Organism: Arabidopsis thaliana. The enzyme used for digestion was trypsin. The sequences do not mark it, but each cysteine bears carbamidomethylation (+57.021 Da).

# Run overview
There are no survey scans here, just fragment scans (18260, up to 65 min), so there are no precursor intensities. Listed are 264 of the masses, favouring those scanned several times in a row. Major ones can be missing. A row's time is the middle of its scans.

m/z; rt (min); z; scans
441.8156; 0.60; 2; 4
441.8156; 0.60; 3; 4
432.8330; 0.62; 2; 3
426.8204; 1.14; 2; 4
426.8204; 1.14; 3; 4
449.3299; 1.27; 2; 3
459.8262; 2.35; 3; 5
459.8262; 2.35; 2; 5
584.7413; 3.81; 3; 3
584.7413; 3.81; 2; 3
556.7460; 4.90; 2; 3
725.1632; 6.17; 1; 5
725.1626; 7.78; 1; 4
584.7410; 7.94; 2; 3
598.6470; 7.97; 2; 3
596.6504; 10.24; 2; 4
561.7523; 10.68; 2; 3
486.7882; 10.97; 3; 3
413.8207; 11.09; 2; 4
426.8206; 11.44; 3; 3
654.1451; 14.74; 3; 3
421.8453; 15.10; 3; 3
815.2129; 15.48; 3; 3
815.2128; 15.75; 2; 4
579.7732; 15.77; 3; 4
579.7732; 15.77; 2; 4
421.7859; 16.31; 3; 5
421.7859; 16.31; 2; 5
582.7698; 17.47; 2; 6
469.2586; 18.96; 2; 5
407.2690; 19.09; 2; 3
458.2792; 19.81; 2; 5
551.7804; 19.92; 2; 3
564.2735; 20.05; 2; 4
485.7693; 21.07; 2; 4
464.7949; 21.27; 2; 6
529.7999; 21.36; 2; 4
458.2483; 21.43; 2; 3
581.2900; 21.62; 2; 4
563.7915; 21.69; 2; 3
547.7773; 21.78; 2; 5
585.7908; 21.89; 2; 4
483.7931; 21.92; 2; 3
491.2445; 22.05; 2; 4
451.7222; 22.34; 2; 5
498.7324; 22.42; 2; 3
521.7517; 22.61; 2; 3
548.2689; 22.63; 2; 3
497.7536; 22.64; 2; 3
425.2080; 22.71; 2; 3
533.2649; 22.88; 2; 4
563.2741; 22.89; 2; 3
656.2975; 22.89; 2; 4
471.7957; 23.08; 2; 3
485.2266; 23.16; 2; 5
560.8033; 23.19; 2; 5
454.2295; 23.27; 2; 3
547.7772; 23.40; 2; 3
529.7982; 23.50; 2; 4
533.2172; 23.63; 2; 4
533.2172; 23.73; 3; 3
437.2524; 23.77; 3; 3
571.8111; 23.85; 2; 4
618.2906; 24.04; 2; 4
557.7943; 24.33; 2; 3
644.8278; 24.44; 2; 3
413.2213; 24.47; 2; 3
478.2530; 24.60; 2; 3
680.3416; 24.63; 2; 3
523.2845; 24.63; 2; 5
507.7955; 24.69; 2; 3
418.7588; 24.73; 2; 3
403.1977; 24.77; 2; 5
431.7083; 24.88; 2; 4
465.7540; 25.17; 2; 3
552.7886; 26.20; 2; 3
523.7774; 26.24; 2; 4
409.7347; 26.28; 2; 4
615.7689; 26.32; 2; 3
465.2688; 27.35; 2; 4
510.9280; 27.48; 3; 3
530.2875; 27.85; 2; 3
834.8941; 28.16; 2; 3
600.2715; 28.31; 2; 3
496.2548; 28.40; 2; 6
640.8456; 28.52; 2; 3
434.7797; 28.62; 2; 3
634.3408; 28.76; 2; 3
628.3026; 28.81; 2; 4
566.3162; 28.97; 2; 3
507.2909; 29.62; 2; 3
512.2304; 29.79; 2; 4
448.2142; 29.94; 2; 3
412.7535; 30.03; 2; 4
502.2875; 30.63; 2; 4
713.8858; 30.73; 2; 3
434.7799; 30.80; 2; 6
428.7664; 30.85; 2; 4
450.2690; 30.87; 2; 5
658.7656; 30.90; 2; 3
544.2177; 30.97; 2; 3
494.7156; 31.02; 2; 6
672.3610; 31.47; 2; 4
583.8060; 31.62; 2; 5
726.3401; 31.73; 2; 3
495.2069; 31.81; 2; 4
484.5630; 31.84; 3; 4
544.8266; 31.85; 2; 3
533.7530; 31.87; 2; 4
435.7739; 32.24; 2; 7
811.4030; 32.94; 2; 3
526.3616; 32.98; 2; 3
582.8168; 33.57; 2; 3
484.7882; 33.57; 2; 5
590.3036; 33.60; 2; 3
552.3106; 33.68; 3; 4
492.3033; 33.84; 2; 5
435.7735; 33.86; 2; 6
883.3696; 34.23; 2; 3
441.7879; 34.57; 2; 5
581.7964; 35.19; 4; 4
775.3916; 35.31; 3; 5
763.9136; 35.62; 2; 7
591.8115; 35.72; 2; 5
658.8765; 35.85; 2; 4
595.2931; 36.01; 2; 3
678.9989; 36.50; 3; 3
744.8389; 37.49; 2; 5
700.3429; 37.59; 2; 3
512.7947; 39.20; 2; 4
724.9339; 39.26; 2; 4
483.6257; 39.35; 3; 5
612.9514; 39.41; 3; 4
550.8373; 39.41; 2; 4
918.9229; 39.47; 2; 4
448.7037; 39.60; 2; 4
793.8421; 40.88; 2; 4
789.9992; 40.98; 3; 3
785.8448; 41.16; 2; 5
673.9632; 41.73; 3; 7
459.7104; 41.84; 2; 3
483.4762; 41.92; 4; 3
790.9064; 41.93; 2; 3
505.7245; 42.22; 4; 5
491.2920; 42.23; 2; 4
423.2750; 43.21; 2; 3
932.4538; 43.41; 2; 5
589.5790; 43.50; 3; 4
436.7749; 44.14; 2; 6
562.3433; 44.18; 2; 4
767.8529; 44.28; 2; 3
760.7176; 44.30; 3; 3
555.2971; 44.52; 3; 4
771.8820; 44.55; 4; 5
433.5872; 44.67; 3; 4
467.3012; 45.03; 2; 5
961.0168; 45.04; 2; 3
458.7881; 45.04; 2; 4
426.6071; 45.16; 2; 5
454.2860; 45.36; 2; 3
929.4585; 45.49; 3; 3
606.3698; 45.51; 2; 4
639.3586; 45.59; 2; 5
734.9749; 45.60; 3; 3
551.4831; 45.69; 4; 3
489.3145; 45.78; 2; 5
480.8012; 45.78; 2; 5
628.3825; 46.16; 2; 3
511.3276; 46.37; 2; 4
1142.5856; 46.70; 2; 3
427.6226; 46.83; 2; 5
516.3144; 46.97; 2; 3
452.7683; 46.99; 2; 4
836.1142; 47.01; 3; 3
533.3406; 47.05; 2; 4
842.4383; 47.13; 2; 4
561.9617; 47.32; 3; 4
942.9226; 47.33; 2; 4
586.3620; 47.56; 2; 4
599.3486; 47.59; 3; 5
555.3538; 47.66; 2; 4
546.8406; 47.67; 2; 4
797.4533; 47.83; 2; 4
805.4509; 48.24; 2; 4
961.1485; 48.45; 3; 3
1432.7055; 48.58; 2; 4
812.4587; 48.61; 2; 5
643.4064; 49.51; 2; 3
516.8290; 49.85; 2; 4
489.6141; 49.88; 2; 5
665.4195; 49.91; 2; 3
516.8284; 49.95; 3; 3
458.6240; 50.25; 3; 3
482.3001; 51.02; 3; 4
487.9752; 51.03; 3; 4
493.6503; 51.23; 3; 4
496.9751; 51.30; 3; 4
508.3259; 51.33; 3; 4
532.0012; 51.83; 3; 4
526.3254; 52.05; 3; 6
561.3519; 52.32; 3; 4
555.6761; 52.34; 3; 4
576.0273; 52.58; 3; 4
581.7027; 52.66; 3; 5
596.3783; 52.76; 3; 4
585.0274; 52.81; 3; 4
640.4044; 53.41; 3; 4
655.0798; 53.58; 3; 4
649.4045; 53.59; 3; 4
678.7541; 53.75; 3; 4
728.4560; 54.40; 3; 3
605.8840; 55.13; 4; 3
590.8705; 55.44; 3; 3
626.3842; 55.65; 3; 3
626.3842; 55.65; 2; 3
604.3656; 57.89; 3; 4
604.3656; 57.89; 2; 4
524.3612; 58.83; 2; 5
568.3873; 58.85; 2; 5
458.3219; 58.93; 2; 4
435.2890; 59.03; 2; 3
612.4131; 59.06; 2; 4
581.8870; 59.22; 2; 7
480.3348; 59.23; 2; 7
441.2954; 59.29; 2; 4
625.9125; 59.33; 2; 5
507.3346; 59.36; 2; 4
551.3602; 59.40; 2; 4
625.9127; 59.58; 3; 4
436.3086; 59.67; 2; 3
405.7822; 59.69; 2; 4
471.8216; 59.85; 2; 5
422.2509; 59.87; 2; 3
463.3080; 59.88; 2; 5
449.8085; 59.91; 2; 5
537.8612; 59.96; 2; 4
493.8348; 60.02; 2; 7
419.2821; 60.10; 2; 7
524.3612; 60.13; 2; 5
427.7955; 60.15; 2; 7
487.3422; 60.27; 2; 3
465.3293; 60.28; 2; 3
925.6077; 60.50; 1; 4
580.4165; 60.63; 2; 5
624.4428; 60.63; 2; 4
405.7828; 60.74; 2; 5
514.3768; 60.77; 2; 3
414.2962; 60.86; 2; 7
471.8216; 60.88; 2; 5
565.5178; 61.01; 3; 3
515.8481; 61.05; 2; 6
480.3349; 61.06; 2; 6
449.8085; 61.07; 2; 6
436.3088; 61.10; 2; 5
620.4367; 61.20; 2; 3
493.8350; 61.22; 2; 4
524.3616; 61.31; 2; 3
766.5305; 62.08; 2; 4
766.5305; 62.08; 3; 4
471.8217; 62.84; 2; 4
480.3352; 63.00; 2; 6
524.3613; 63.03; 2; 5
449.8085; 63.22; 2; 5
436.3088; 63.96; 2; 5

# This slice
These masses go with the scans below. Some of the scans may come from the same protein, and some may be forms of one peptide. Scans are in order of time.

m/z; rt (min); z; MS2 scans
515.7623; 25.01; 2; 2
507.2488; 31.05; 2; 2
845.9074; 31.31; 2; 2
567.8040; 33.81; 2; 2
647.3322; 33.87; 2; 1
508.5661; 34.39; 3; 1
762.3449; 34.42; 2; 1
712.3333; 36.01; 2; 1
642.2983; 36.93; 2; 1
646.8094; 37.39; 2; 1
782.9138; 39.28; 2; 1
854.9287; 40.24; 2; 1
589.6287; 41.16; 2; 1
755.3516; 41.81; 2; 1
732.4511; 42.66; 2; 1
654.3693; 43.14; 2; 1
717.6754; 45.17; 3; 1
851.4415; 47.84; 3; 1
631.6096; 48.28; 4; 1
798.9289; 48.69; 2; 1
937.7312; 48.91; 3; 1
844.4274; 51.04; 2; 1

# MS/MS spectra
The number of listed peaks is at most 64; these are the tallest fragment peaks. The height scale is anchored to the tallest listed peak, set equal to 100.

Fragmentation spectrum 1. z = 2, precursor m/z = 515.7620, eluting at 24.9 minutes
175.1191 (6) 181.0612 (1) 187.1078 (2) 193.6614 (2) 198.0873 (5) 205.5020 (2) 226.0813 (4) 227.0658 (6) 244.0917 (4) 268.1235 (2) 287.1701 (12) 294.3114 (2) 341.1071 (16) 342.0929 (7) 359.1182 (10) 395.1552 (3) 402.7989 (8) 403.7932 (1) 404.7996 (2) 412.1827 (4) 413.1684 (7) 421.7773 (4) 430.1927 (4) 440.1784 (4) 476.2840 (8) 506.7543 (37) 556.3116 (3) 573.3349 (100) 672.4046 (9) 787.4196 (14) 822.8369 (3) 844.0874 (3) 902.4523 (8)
Assigned peaks:
573.3349	y5
506.7543	precursor-H2O 2+
341.1071	b3-H2O
787.4196	y7
287.1701	y5 2+
359.1182	b3
672.4046	y6
476.2840	y4
902.4523	y8
342.0929	b3-NH3
175.1191	y1
227.0658	b2-NH3
244.0917	b2
440.1784	b4-H2O
226.0813	b2-H2O
556.3116	y5-NH3
Peptide call: QDDVPSTLR (very high)
Protein: Uncharacterized protein (At2g45520, A0A178VWY9)

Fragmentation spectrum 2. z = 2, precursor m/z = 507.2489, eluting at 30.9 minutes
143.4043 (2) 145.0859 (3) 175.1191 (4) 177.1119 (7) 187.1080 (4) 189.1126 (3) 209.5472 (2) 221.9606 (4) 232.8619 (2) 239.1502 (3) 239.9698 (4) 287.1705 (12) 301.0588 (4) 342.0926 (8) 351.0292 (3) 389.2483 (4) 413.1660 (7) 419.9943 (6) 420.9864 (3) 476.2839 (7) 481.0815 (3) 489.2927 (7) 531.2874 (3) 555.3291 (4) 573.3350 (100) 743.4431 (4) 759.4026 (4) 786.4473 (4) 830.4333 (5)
Compared with scan 1, the neutral mass is about 17.03 Da lighter. The peaks in common include that scan's y1, y4, y5 and y5 2+. Moved by the same mass: that scan's b3 to 342.0926.
Assigned peaks:
573.3350	y5
287.1705	y5 2+
342.0926	b3
476.2839	y4
175.1191	y1
555.3291	y5-H2O
389.2483	y3
Peptide call: [Gln->pyro-Glu]-QDDVPSTLR (very high)
Protein: Uncharacterized protein (At2g45520, A0A178VWY9)

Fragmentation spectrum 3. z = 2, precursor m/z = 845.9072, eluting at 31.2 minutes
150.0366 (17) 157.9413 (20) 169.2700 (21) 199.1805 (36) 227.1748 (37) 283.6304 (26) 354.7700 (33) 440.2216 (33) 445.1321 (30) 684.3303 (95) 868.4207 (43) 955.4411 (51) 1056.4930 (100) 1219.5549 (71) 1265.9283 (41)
Assigned peaks:
1056.4930	y10
684.3303	y6
1219.5549	y11
955.4411	y9
868.4207	y8
227.1748	b2
199.1805	a2
Peptide call: ILMNYTSPSPHDSTK (high)
Protein: Uncharacterized protein (At2g45520, A0A178VWY9)

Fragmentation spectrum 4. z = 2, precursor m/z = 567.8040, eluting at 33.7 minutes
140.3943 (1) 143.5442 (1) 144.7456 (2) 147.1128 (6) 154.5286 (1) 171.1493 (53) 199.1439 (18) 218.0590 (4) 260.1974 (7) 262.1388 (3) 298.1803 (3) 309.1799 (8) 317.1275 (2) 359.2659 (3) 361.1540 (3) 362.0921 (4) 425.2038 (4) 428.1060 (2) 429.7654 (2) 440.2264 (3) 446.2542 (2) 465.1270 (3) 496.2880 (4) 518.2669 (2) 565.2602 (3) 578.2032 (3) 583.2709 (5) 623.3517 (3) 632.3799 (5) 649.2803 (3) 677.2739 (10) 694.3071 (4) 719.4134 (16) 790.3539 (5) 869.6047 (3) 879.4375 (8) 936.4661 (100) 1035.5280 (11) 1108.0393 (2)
Assigned peaks:
936.4661	y8
171.1493	a2
199.1439	b2
719.4134	y6
1035.5280	y9
879.4375	y7
260.1974	y2
147.1128	y1
632.3799	y5
218.0590	int. GC
359.2659	y3
440.2264	y7 2+
361.1540	int. SCL
518.2669	y9 2+
317.1275	int. VGC
Peptide call: VVGCSCLVIK (very high)
Protein: Small ribosomal subunit protein eS12y (RPS12C, Q9SKZ3)

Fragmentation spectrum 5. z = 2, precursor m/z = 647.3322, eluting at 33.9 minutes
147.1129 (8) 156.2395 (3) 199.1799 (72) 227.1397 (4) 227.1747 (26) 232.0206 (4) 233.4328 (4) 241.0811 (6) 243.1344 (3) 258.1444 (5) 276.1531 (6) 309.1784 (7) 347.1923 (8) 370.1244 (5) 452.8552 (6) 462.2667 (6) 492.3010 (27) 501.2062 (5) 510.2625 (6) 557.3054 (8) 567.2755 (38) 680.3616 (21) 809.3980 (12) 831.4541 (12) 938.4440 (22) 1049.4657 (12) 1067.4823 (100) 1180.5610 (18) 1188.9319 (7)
Assigned peaks:
1067.4823	y9
199.1799	a2
567.2755	y5
227.1747	b2
938.4440	y8
680.3616	y6
1180.5610	y10
1049.4657	y9-H2O
809.3980	y7
347.1923	y3
147.1129	y1
276.1531	y2
510.2625	y4
258.1444	y2-H2O
243.1344	int. IE
Peptide call: IIEEEIGYAEK (very high)
Protein: AT5g05990/K18J17_19 (At5g05990, Q9FI87)

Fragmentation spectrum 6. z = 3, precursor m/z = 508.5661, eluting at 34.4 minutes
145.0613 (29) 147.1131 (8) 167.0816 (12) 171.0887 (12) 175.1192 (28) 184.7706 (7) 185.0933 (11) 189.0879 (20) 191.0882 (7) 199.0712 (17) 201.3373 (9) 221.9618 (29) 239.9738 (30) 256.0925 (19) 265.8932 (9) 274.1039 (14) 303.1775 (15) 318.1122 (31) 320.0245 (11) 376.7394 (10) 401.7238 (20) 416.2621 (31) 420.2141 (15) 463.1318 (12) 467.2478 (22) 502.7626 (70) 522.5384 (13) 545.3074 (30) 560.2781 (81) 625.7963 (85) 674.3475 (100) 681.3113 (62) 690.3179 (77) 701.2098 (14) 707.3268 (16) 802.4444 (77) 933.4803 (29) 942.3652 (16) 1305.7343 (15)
Assigned peaks:
674.3475	y5
625.7963	y10 2+
560.2781	y9 2+
802.4444	y6
690.3179	y11 2+
502.7626	y8 2+
681.3113	y11-H2O 2+
416.2621	y3
318.1122	int. MDA
545.3074	y4
933.4803	y7
145.0613	b2
175.1192	y1
467.2478	y7 2+
401.7238	y6 2+
256.0925	b3-H2O
303.1775	y2
274.1039	b3
Peptide call: GSEMDAMKEEIQR (very high)
Protein: hypothetical protein (At3g52220, A0A384L4L6)

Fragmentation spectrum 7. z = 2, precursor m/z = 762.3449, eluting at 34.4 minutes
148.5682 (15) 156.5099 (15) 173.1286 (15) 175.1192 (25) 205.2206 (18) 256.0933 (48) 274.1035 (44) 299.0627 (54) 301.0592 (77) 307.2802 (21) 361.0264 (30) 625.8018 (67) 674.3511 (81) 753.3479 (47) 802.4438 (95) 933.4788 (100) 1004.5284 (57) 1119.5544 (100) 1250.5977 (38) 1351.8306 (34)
Same neutral mass as scan 6, at another charge and at about the same time. The peaks in common include that scan's b3, y1, y5, y6, y7 and y10 2+.
Assigned peaks:
933.4788	y7
1119.5544	y9
802.4438	y6
674.3511	y5
625.8018	y10 2+
1004.5284	y8
256.0933	b3-H2O
753.3479	precursor-H2O 2+
274.1035	b3
1250.5977	y10
175.1192	y1
Peptide call: GSEMDAMKEEIQR (very high)
Protein: hypothetical protein (At3g52220, A0A384L4L6)

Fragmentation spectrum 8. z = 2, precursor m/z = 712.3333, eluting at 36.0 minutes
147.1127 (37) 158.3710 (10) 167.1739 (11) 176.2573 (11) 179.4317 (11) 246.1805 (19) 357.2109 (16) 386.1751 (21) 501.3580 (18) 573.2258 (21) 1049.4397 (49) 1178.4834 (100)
Assigned peaks:
1178.4834	b10
1049.4397	b9
147.1127	y1
386.1751	b4
246.1805	y2
357.2109	y3-H2O
Peptide call: GGRDQFSWDEVK (high)
Protein: hypothetical protein (At3g52220, A0A384L4L6)

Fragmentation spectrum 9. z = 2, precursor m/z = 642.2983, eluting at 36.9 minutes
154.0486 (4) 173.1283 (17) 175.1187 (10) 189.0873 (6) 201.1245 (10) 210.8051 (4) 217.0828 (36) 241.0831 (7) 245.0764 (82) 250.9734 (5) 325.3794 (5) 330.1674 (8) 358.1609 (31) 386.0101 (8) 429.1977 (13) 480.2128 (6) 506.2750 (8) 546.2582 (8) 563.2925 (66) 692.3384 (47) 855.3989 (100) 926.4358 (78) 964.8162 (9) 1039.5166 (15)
Assigned peaks:
855.3989	y7
245.0764	b2
926.4358	y8
563.2925	y5
692.3384	y6
217.0828	a2
358.1609	b3
1039.5166	y9
429.1977	b4
175.1187	y1
506.2750	y4
330.1674	a3
Peptide call: DELAYEGPSFR (very high)
Protein: AT5g05990/K18J17_19 (At5g05990, Q9FI87)

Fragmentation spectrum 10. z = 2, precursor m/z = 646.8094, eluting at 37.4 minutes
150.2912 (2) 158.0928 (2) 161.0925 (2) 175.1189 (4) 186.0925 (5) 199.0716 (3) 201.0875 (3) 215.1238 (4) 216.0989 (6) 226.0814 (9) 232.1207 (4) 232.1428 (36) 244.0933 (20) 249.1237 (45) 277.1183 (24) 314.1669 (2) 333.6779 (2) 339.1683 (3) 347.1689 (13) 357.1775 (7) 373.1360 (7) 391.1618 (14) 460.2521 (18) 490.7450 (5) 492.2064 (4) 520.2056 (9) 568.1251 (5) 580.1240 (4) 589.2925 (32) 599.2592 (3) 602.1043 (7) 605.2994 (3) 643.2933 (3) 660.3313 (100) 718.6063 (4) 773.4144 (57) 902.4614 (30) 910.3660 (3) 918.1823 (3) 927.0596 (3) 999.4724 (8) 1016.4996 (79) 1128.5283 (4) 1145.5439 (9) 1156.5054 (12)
Assigned peaks:
660.3313	y6
1016.4996	y9
773.4144	y7
249.1237	a2
232.1428	y2
589.2925	y5
902.4614	y8
277.1183	b2
244.0933	int. EN
460.2521	y4
391.1618	b3
347.1689	y3
520.2056	b4
226.0814	int. EN-H2O
1145.5439	y10
999.4724	y9-NH3
357.1775	int. NEL
373.1360	int. ENE
216.0989	int. EN-CO
175.1189	y1
1128.5283	y10-NH3
492.2064	a4
339.1683	int. NEL-H2O
201.0875	int. AE
158.0928	y1-NH3
Peptide call: FENELAEIDGR (very high)
Protein: Uncharacterized protein (At2g45520, A0A178VWY9)

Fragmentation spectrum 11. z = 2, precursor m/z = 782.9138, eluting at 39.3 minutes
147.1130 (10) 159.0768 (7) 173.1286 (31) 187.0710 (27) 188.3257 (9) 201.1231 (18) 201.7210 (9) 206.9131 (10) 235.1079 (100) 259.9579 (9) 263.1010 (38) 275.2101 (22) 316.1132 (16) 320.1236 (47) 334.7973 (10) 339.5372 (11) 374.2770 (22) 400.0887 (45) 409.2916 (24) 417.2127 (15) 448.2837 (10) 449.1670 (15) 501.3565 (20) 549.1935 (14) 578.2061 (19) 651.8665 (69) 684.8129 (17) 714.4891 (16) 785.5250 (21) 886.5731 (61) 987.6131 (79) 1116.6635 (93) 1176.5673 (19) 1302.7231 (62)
Assigned peaks:
235.1079	a2
1116.6635	y10
987.6131	y9
651.8665	y12 2+
1302.7231	y12
886.5731	y8
320.1236	b3
263.1010	b2
187.0710	int. GE
374.2770	y3
275.2101	y2
785.5250	y7
578.2061	b5
316.1132	int. GEE
714.4891	y6
449.1670	b4
147.1130	y1
159.0768	int. GE-CO
Peptide call: DFGEETTALNIVKK (very high)
Protein: Small ribosomal subunit protein eS12y (RPS12C, Q9SKZ3)

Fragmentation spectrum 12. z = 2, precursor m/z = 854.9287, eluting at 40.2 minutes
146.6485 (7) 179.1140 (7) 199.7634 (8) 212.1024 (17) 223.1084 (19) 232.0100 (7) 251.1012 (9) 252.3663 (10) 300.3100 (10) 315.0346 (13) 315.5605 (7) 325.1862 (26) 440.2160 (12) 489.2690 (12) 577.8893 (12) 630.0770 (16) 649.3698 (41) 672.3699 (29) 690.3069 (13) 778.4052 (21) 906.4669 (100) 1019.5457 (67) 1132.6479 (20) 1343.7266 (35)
Assigned peaks:
906.4669	y7
1019.5457	y8
649.3698	y5
1343.7266	y11
672.3699	y11 2+
325.1862	int. PNL
778.4052	y6
1132.6479	y9
223.1084	a2
212.1024	int. PN
690.3069	b6
440.2160	int. DPNL
251.1012	b2
Peptide call: SYDPNLIQEPTIYR (very high)
Protein: Cyanate hydratase (CYN, O22683)

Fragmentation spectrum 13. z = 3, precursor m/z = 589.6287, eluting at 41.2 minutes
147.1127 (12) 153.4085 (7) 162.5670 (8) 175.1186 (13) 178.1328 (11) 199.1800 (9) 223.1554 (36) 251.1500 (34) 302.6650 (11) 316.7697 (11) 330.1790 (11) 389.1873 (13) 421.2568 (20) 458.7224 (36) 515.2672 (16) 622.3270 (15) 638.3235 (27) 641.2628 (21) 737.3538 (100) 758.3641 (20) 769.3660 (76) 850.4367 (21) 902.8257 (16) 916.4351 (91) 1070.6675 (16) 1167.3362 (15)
Assigned peaks:
737.3538	b7
916.4351	y7
769.3660	y6
458.7224	y7 2+
223.1554	a2
251.1500	b2
638.3235	y5
850.4367	b8
758.3641	y13 2+
421.2568	b4
515.2672	y8 2+
622.3270	b6
147.1127	y1
302.6650	b6-H2O 2+
Peptide call: HLGLNSDIFMYRGDK picked at isotope +1 (very high)
Protein: FCS-Like Zinc finger 3 (FLZ3, O80506)

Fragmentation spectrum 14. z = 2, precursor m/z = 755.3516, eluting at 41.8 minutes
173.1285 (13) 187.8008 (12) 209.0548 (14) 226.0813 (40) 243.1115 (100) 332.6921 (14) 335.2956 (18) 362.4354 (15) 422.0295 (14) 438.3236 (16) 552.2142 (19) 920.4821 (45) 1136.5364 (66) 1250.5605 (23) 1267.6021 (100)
Assigned peaks:
1267.6021	y10
243.1115	b2
1136.5364	y9
920.4821	y7
226.0813	b2-NH3
1250.5605	y10-NH3
Peptide call: NQMTDLRFENEL (moderate)
Protein: Uncharacterized protein (At2g45520, A0A178VWY9), if the peptide is right

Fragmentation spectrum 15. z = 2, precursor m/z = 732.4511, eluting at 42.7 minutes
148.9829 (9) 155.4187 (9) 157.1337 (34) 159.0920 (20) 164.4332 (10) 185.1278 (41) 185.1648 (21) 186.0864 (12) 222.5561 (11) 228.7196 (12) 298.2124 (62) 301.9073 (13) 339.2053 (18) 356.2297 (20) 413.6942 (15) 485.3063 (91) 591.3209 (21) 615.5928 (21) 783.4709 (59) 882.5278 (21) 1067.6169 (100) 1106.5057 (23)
Assigned peaks:
1067.6169	y10
485.3063	y4
298.2124	b3
783.4709	y7
185.1278	b2
157.1337	a2
186.0864	int. GQ
Peptide call: AILVGQVGQLPLQK (high)
Protein: hypothetical protein (At3g18580, A0A384L859)

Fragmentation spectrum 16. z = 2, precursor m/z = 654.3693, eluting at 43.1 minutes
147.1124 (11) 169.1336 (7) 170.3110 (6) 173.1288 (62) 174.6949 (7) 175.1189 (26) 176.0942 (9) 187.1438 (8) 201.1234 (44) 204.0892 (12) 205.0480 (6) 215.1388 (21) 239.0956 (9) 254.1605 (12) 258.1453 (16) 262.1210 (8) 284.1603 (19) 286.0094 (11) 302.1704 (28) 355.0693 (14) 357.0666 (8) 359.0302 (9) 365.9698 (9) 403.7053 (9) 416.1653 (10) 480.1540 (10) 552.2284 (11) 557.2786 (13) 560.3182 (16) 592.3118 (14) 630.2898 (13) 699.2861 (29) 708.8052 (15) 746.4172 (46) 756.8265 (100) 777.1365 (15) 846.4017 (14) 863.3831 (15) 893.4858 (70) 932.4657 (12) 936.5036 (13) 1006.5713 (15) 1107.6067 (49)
Assigned peaks:
893.4858	y9
173.1288	a2
1107.6067	y11
746.4172	y8
201.1234	b2
302.1704	b3
175.1189	y1
215.1388	int. TL
284.1603	b3-H2O
258.1453	int. VGT
560.3182	y6
1006.5713	y10
187.1438	int. TL-CO
Peptide call: TVTLFSVGTGGIR (very high)
Protein: hypothetical protein (At3g18580, A0A384L859)

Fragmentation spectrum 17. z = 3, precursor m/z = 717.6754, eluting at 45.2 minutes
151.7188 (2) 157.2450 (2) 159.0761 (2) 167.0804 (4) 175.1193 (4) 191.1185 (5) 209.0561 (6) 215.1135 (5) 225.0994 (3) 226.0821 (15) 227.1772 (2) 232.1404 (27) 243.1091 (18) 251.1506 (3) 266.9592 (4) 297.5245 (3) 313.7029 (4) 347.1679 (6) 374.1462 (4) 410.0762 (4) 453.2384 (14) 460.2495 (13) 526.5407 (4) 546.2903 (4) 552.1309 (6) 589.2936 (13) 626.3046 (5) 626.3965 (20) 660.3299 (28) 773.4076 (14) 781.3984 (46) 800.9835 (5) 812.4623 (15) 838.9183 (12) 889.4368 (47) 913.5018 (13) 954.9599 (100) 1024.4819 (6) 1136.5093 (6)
Relative to scan 10, the neutral mass is about 858.40 Da heavier. The peaks in common include scan 10's y1, y2, y3, y4, y5, y6 and y7.
Assigned peaks:
954.9599	y16 2+
889.4368	y15 2+
781.3984	y13 2+
660.3299	y6
232.1404	y2
243.1091	b2
226.0821	b2-NH3
773.4076	y7
460.2495	y4
589.2936	y5
838.9183	y14 2+
347.1679	y3
215.1135	a2
374.1462	b3
175.1193	y1
225.0994	b2-H2O
Peptide call: NQMTDLRFENELAEIDGR (very high)
Protein: Uncharacterized protein (At2g45520, A0A178VWY9)

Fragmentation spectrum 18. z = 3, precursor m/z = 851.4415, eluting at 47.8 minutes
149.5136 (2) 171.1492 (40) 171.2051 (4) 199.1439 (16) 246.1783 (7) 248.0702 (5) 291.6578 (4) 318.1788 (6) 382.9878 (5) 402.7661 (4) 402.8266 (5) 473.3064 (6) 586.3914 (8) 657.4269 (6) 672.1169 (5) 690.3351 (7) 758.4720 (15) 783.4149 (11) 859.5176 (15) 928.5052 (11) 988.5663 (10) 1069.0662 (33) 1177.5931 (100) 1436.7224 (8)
Assigned peaks:
1177.5931	y21 2+
171.1492	a2
1069.0662	y19 2+
199.1439	b2
859.5176	y8
758.4720	y7
988.5663	y9
586.3914	y5
1436.7224	y13
246.1783	y2
473.3064	y4
657.4269	y6
248.0702	int. CS
Peptide call: VVGCSCLVIKDFGEETTALNIVK (high)
Protein: Small ribosomal subunit protein eS12y (RPS12C, Q9SKZ3)

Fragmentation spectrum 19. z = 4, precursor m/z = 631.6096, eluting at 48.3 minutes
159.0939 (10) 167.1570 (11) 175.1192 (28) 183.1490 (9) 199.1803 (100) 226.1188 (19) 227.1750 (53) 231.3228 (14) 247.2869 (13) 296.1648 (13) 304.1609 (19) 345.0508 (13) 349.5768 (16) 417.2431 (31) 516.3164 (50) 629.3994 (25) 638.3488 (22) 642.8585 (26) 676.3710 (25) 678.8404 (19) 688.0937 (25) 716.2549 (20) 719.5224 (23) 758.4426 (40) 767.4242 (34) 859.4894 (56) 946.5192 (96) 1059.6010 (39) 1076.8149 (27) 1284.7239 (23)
Assigned peaks:
199.1803	a2
946.5192	y8
859.4894	y7
227.1750	b2
516.3164	y4
758.4426	y6
1059.6010	y9
417.2431	y3
175.1192	y1
642.8585	y11 2+
629.3994	y5
1284.7239	y11
638.3488	y16 3+
226.1188	int. PQ
304.1609	y2
Peptide call: LLIGTLSHEKFPQLSTEIVLER (very high)
Protein: Histone deacetylase HDT3 (HDT3, Q9LZR5)

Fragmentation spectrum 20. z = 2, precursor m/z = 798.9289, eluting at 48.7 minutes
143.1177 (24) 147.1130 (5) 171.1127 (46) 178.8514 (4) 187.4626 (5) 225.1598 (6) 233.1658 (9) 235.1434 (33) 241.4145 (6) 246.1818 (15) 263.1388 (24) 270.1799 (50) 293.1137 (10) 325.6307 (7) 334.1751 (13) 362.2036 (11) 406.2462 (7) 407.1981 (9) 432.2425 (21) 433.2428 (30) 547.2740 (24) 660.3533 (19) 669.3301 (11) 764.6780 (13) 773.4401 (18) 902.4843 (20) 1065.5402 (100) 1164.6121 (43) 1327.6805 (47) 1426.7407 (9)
Assigned peaks:
1065.5402	y9
270.1799	b3
1327.6805	y11
171.1127	b2
1164.6121	y10
235.1434	int. VY-CO
433.2428	b4
143.1177	a2
547.2740	y5
263.1388	int. VY
432.2425	y4
902.4843	y8
660.3533	y6
773.4401	y7
246.1818	y2
293.1137	int. YE
1426.7407	y12
147.1130	y1
Peptide call: AVVYVYELIDGEVK (very high)
Protein: Vacuolar protein sorting-associated protein 29 (VPS29, Q9STT2)

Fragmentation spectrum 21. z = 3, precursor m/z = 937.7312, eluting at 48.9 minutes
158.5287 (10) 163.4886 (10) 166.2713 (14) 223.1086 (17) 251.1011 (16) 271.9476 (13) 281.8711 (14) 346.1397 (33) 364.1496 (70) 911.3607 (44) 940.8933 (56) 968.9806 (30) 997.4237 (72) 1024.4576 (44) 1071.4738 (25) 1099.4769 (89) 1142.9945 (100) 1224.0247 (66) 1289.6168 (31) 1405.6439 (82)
Assigned peaks:
1142.9945	y19 2+
1099.4769	y18 2+
1405.6439	y11
997.4237	y16 2+
364.1496	b3
940.8933	y15 2+
911.3607	y7
1024.4576	y8
346.1397	b3-H2O
223.1086	int. SY-CO
251.1011	int. SY
Peptide call: [Acetyl]-ASYYSGFLGCEEPHFLESCSLCR (high)
Protein: FCS-Like Zinc finger 3 (FLZ3, O80506)

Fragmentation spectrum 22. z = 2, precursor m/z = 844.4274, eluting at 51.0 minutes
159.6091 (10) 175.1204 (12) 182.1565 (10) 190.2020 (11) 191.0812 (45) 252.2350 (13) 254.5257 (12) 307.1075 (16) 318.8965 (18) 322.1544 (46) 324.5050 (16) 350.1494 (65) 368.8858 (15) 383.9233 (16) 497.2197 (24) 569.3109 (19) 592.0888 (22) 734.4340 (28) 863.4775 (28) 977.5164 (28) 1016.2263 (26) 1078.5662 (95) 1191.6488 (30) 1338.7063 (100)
Assigned peaks:
1338.7063	y11
1078.5662	y9
350.1494	b2
322.1544	a2
1191.6488	y10
977.5164	y8
734.4340	y6
863.4775	y7
497.2197	b3
175.1204	y1
Peptide call: YWFLTNEGIEFLR (very high)
Protein: Small ribosomal subunit protein eS10z (RPS10A, Q9SW09) (or a close relative)

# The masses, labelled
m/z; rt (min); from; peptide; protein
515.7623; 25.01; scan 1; QDDVPSTLR; Uncharacterized protein (A0A178VWY9)
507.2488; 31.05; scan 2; [Gln->pyro-Glu]-QDDVPSTLR; Uncharacterized protein (A0A178VWY9)
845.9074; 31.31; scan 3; ILMNYTSPSPHDSTK; Uncharacterized protein (A0A178VWY9)
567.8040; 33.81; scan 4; VVGCSCLVIK; RPS12C
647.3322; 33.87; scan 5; IIEEEIGYAEK; AT5g05990/K18J17_19 (Q9FI87)
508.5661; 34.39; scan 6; GSEMDAMKEEIQR; hypothetical protein (A0A384L4L6)
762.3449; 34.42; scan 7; GSEMDAMKEEIQR; hypothetical protein (A0A384L4L6)
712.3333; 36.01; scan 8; GGRDQFSWDEVK; hypothetical protein (A0A384L4L6)
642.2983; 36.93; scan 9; DELAYEGPSFR; AT5g05990/K18J17_19 (Q9FI87)
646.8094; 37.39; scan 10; FENELAEIDGR; Uncharacterized protein (A0A178VWY9)
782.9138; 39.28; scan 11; DFGEETTALNIVKK; RPS12C
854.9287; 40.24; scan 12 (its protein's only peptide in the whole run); SYDPNLIQEPTIYR; CYN (rests on one peptide)
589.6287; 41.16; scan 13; HLGLNSDIFMYRGDK picked at isotope +1; FLZ3
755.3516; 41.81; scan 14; NQMTDLRFENEL (uncertain); Uncharacterized protein (A0A178VWY9), if the peptide is right
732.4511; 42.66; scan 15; AILVGQVGQLPLQK; hypothetical protein (A0A384L859)
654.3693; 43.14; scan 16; TVTLFSVGTGGIR; hypothetical protein (A0A384L859)
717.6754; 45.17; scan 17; NQMTDLRFENELAEIDGR; Uncharacterized protein (A0A178VWY9)
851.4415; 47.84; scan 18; VVGCSCLVIKDFGEETTALNIVK; RPS12C
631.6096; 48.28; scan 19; LLIGTLSHEKFPQLSTEIVLER; HDT3
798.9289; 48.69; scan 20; AVVYVYELIDGEVK; VPS29
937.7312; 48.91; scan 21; [Acetyl]-ASYYSGFLGCEEPHFLESCSLCR; FLZ3
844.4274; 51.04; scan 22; YWFLTNEGIEFLR; RPS10A (or a close relative)

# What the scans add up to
- Scans 1, 2, 3, 10 and 17: 4 peptides of Uncharacterized protein (At2g45520, A0A178VWY9). These scans cover residues 32-55 and 93-110 of its 205 residues. Scan 14 may belong here too.
- Scans 4, 11 and 18: 3 peptides of Small ribosomal subunit protein eS12y (RPS12C, Q9SKZ3). These scans cover residues 116-139 of its 144 residues.
- Scans 5 and 9: 2 peptides of AT5g05990/K18J17_19 (At5g05990, Q9FI87). These scans cover residues 65-75 and 197-207 of its 259 residues.
- Scans 6, 7 and 8: 2 peptides of hypothetical protein (At3g52220, A0A384L4L6). These scans cover residues 11-22 and 59-71 of its 237 residues.
- Scans 13 and 21: 2 peptides of FCS-Like Zinc finger 3 (FLZ3, O80506). These scans cover residues 2-24 and 26-40 of its 93 residues.
- Scans 15 and 16: 2 peptides of hypothetical protein (At3g18580, A0A384L859). These scans cover residues 83-96 and 103-115 of its 217 residues.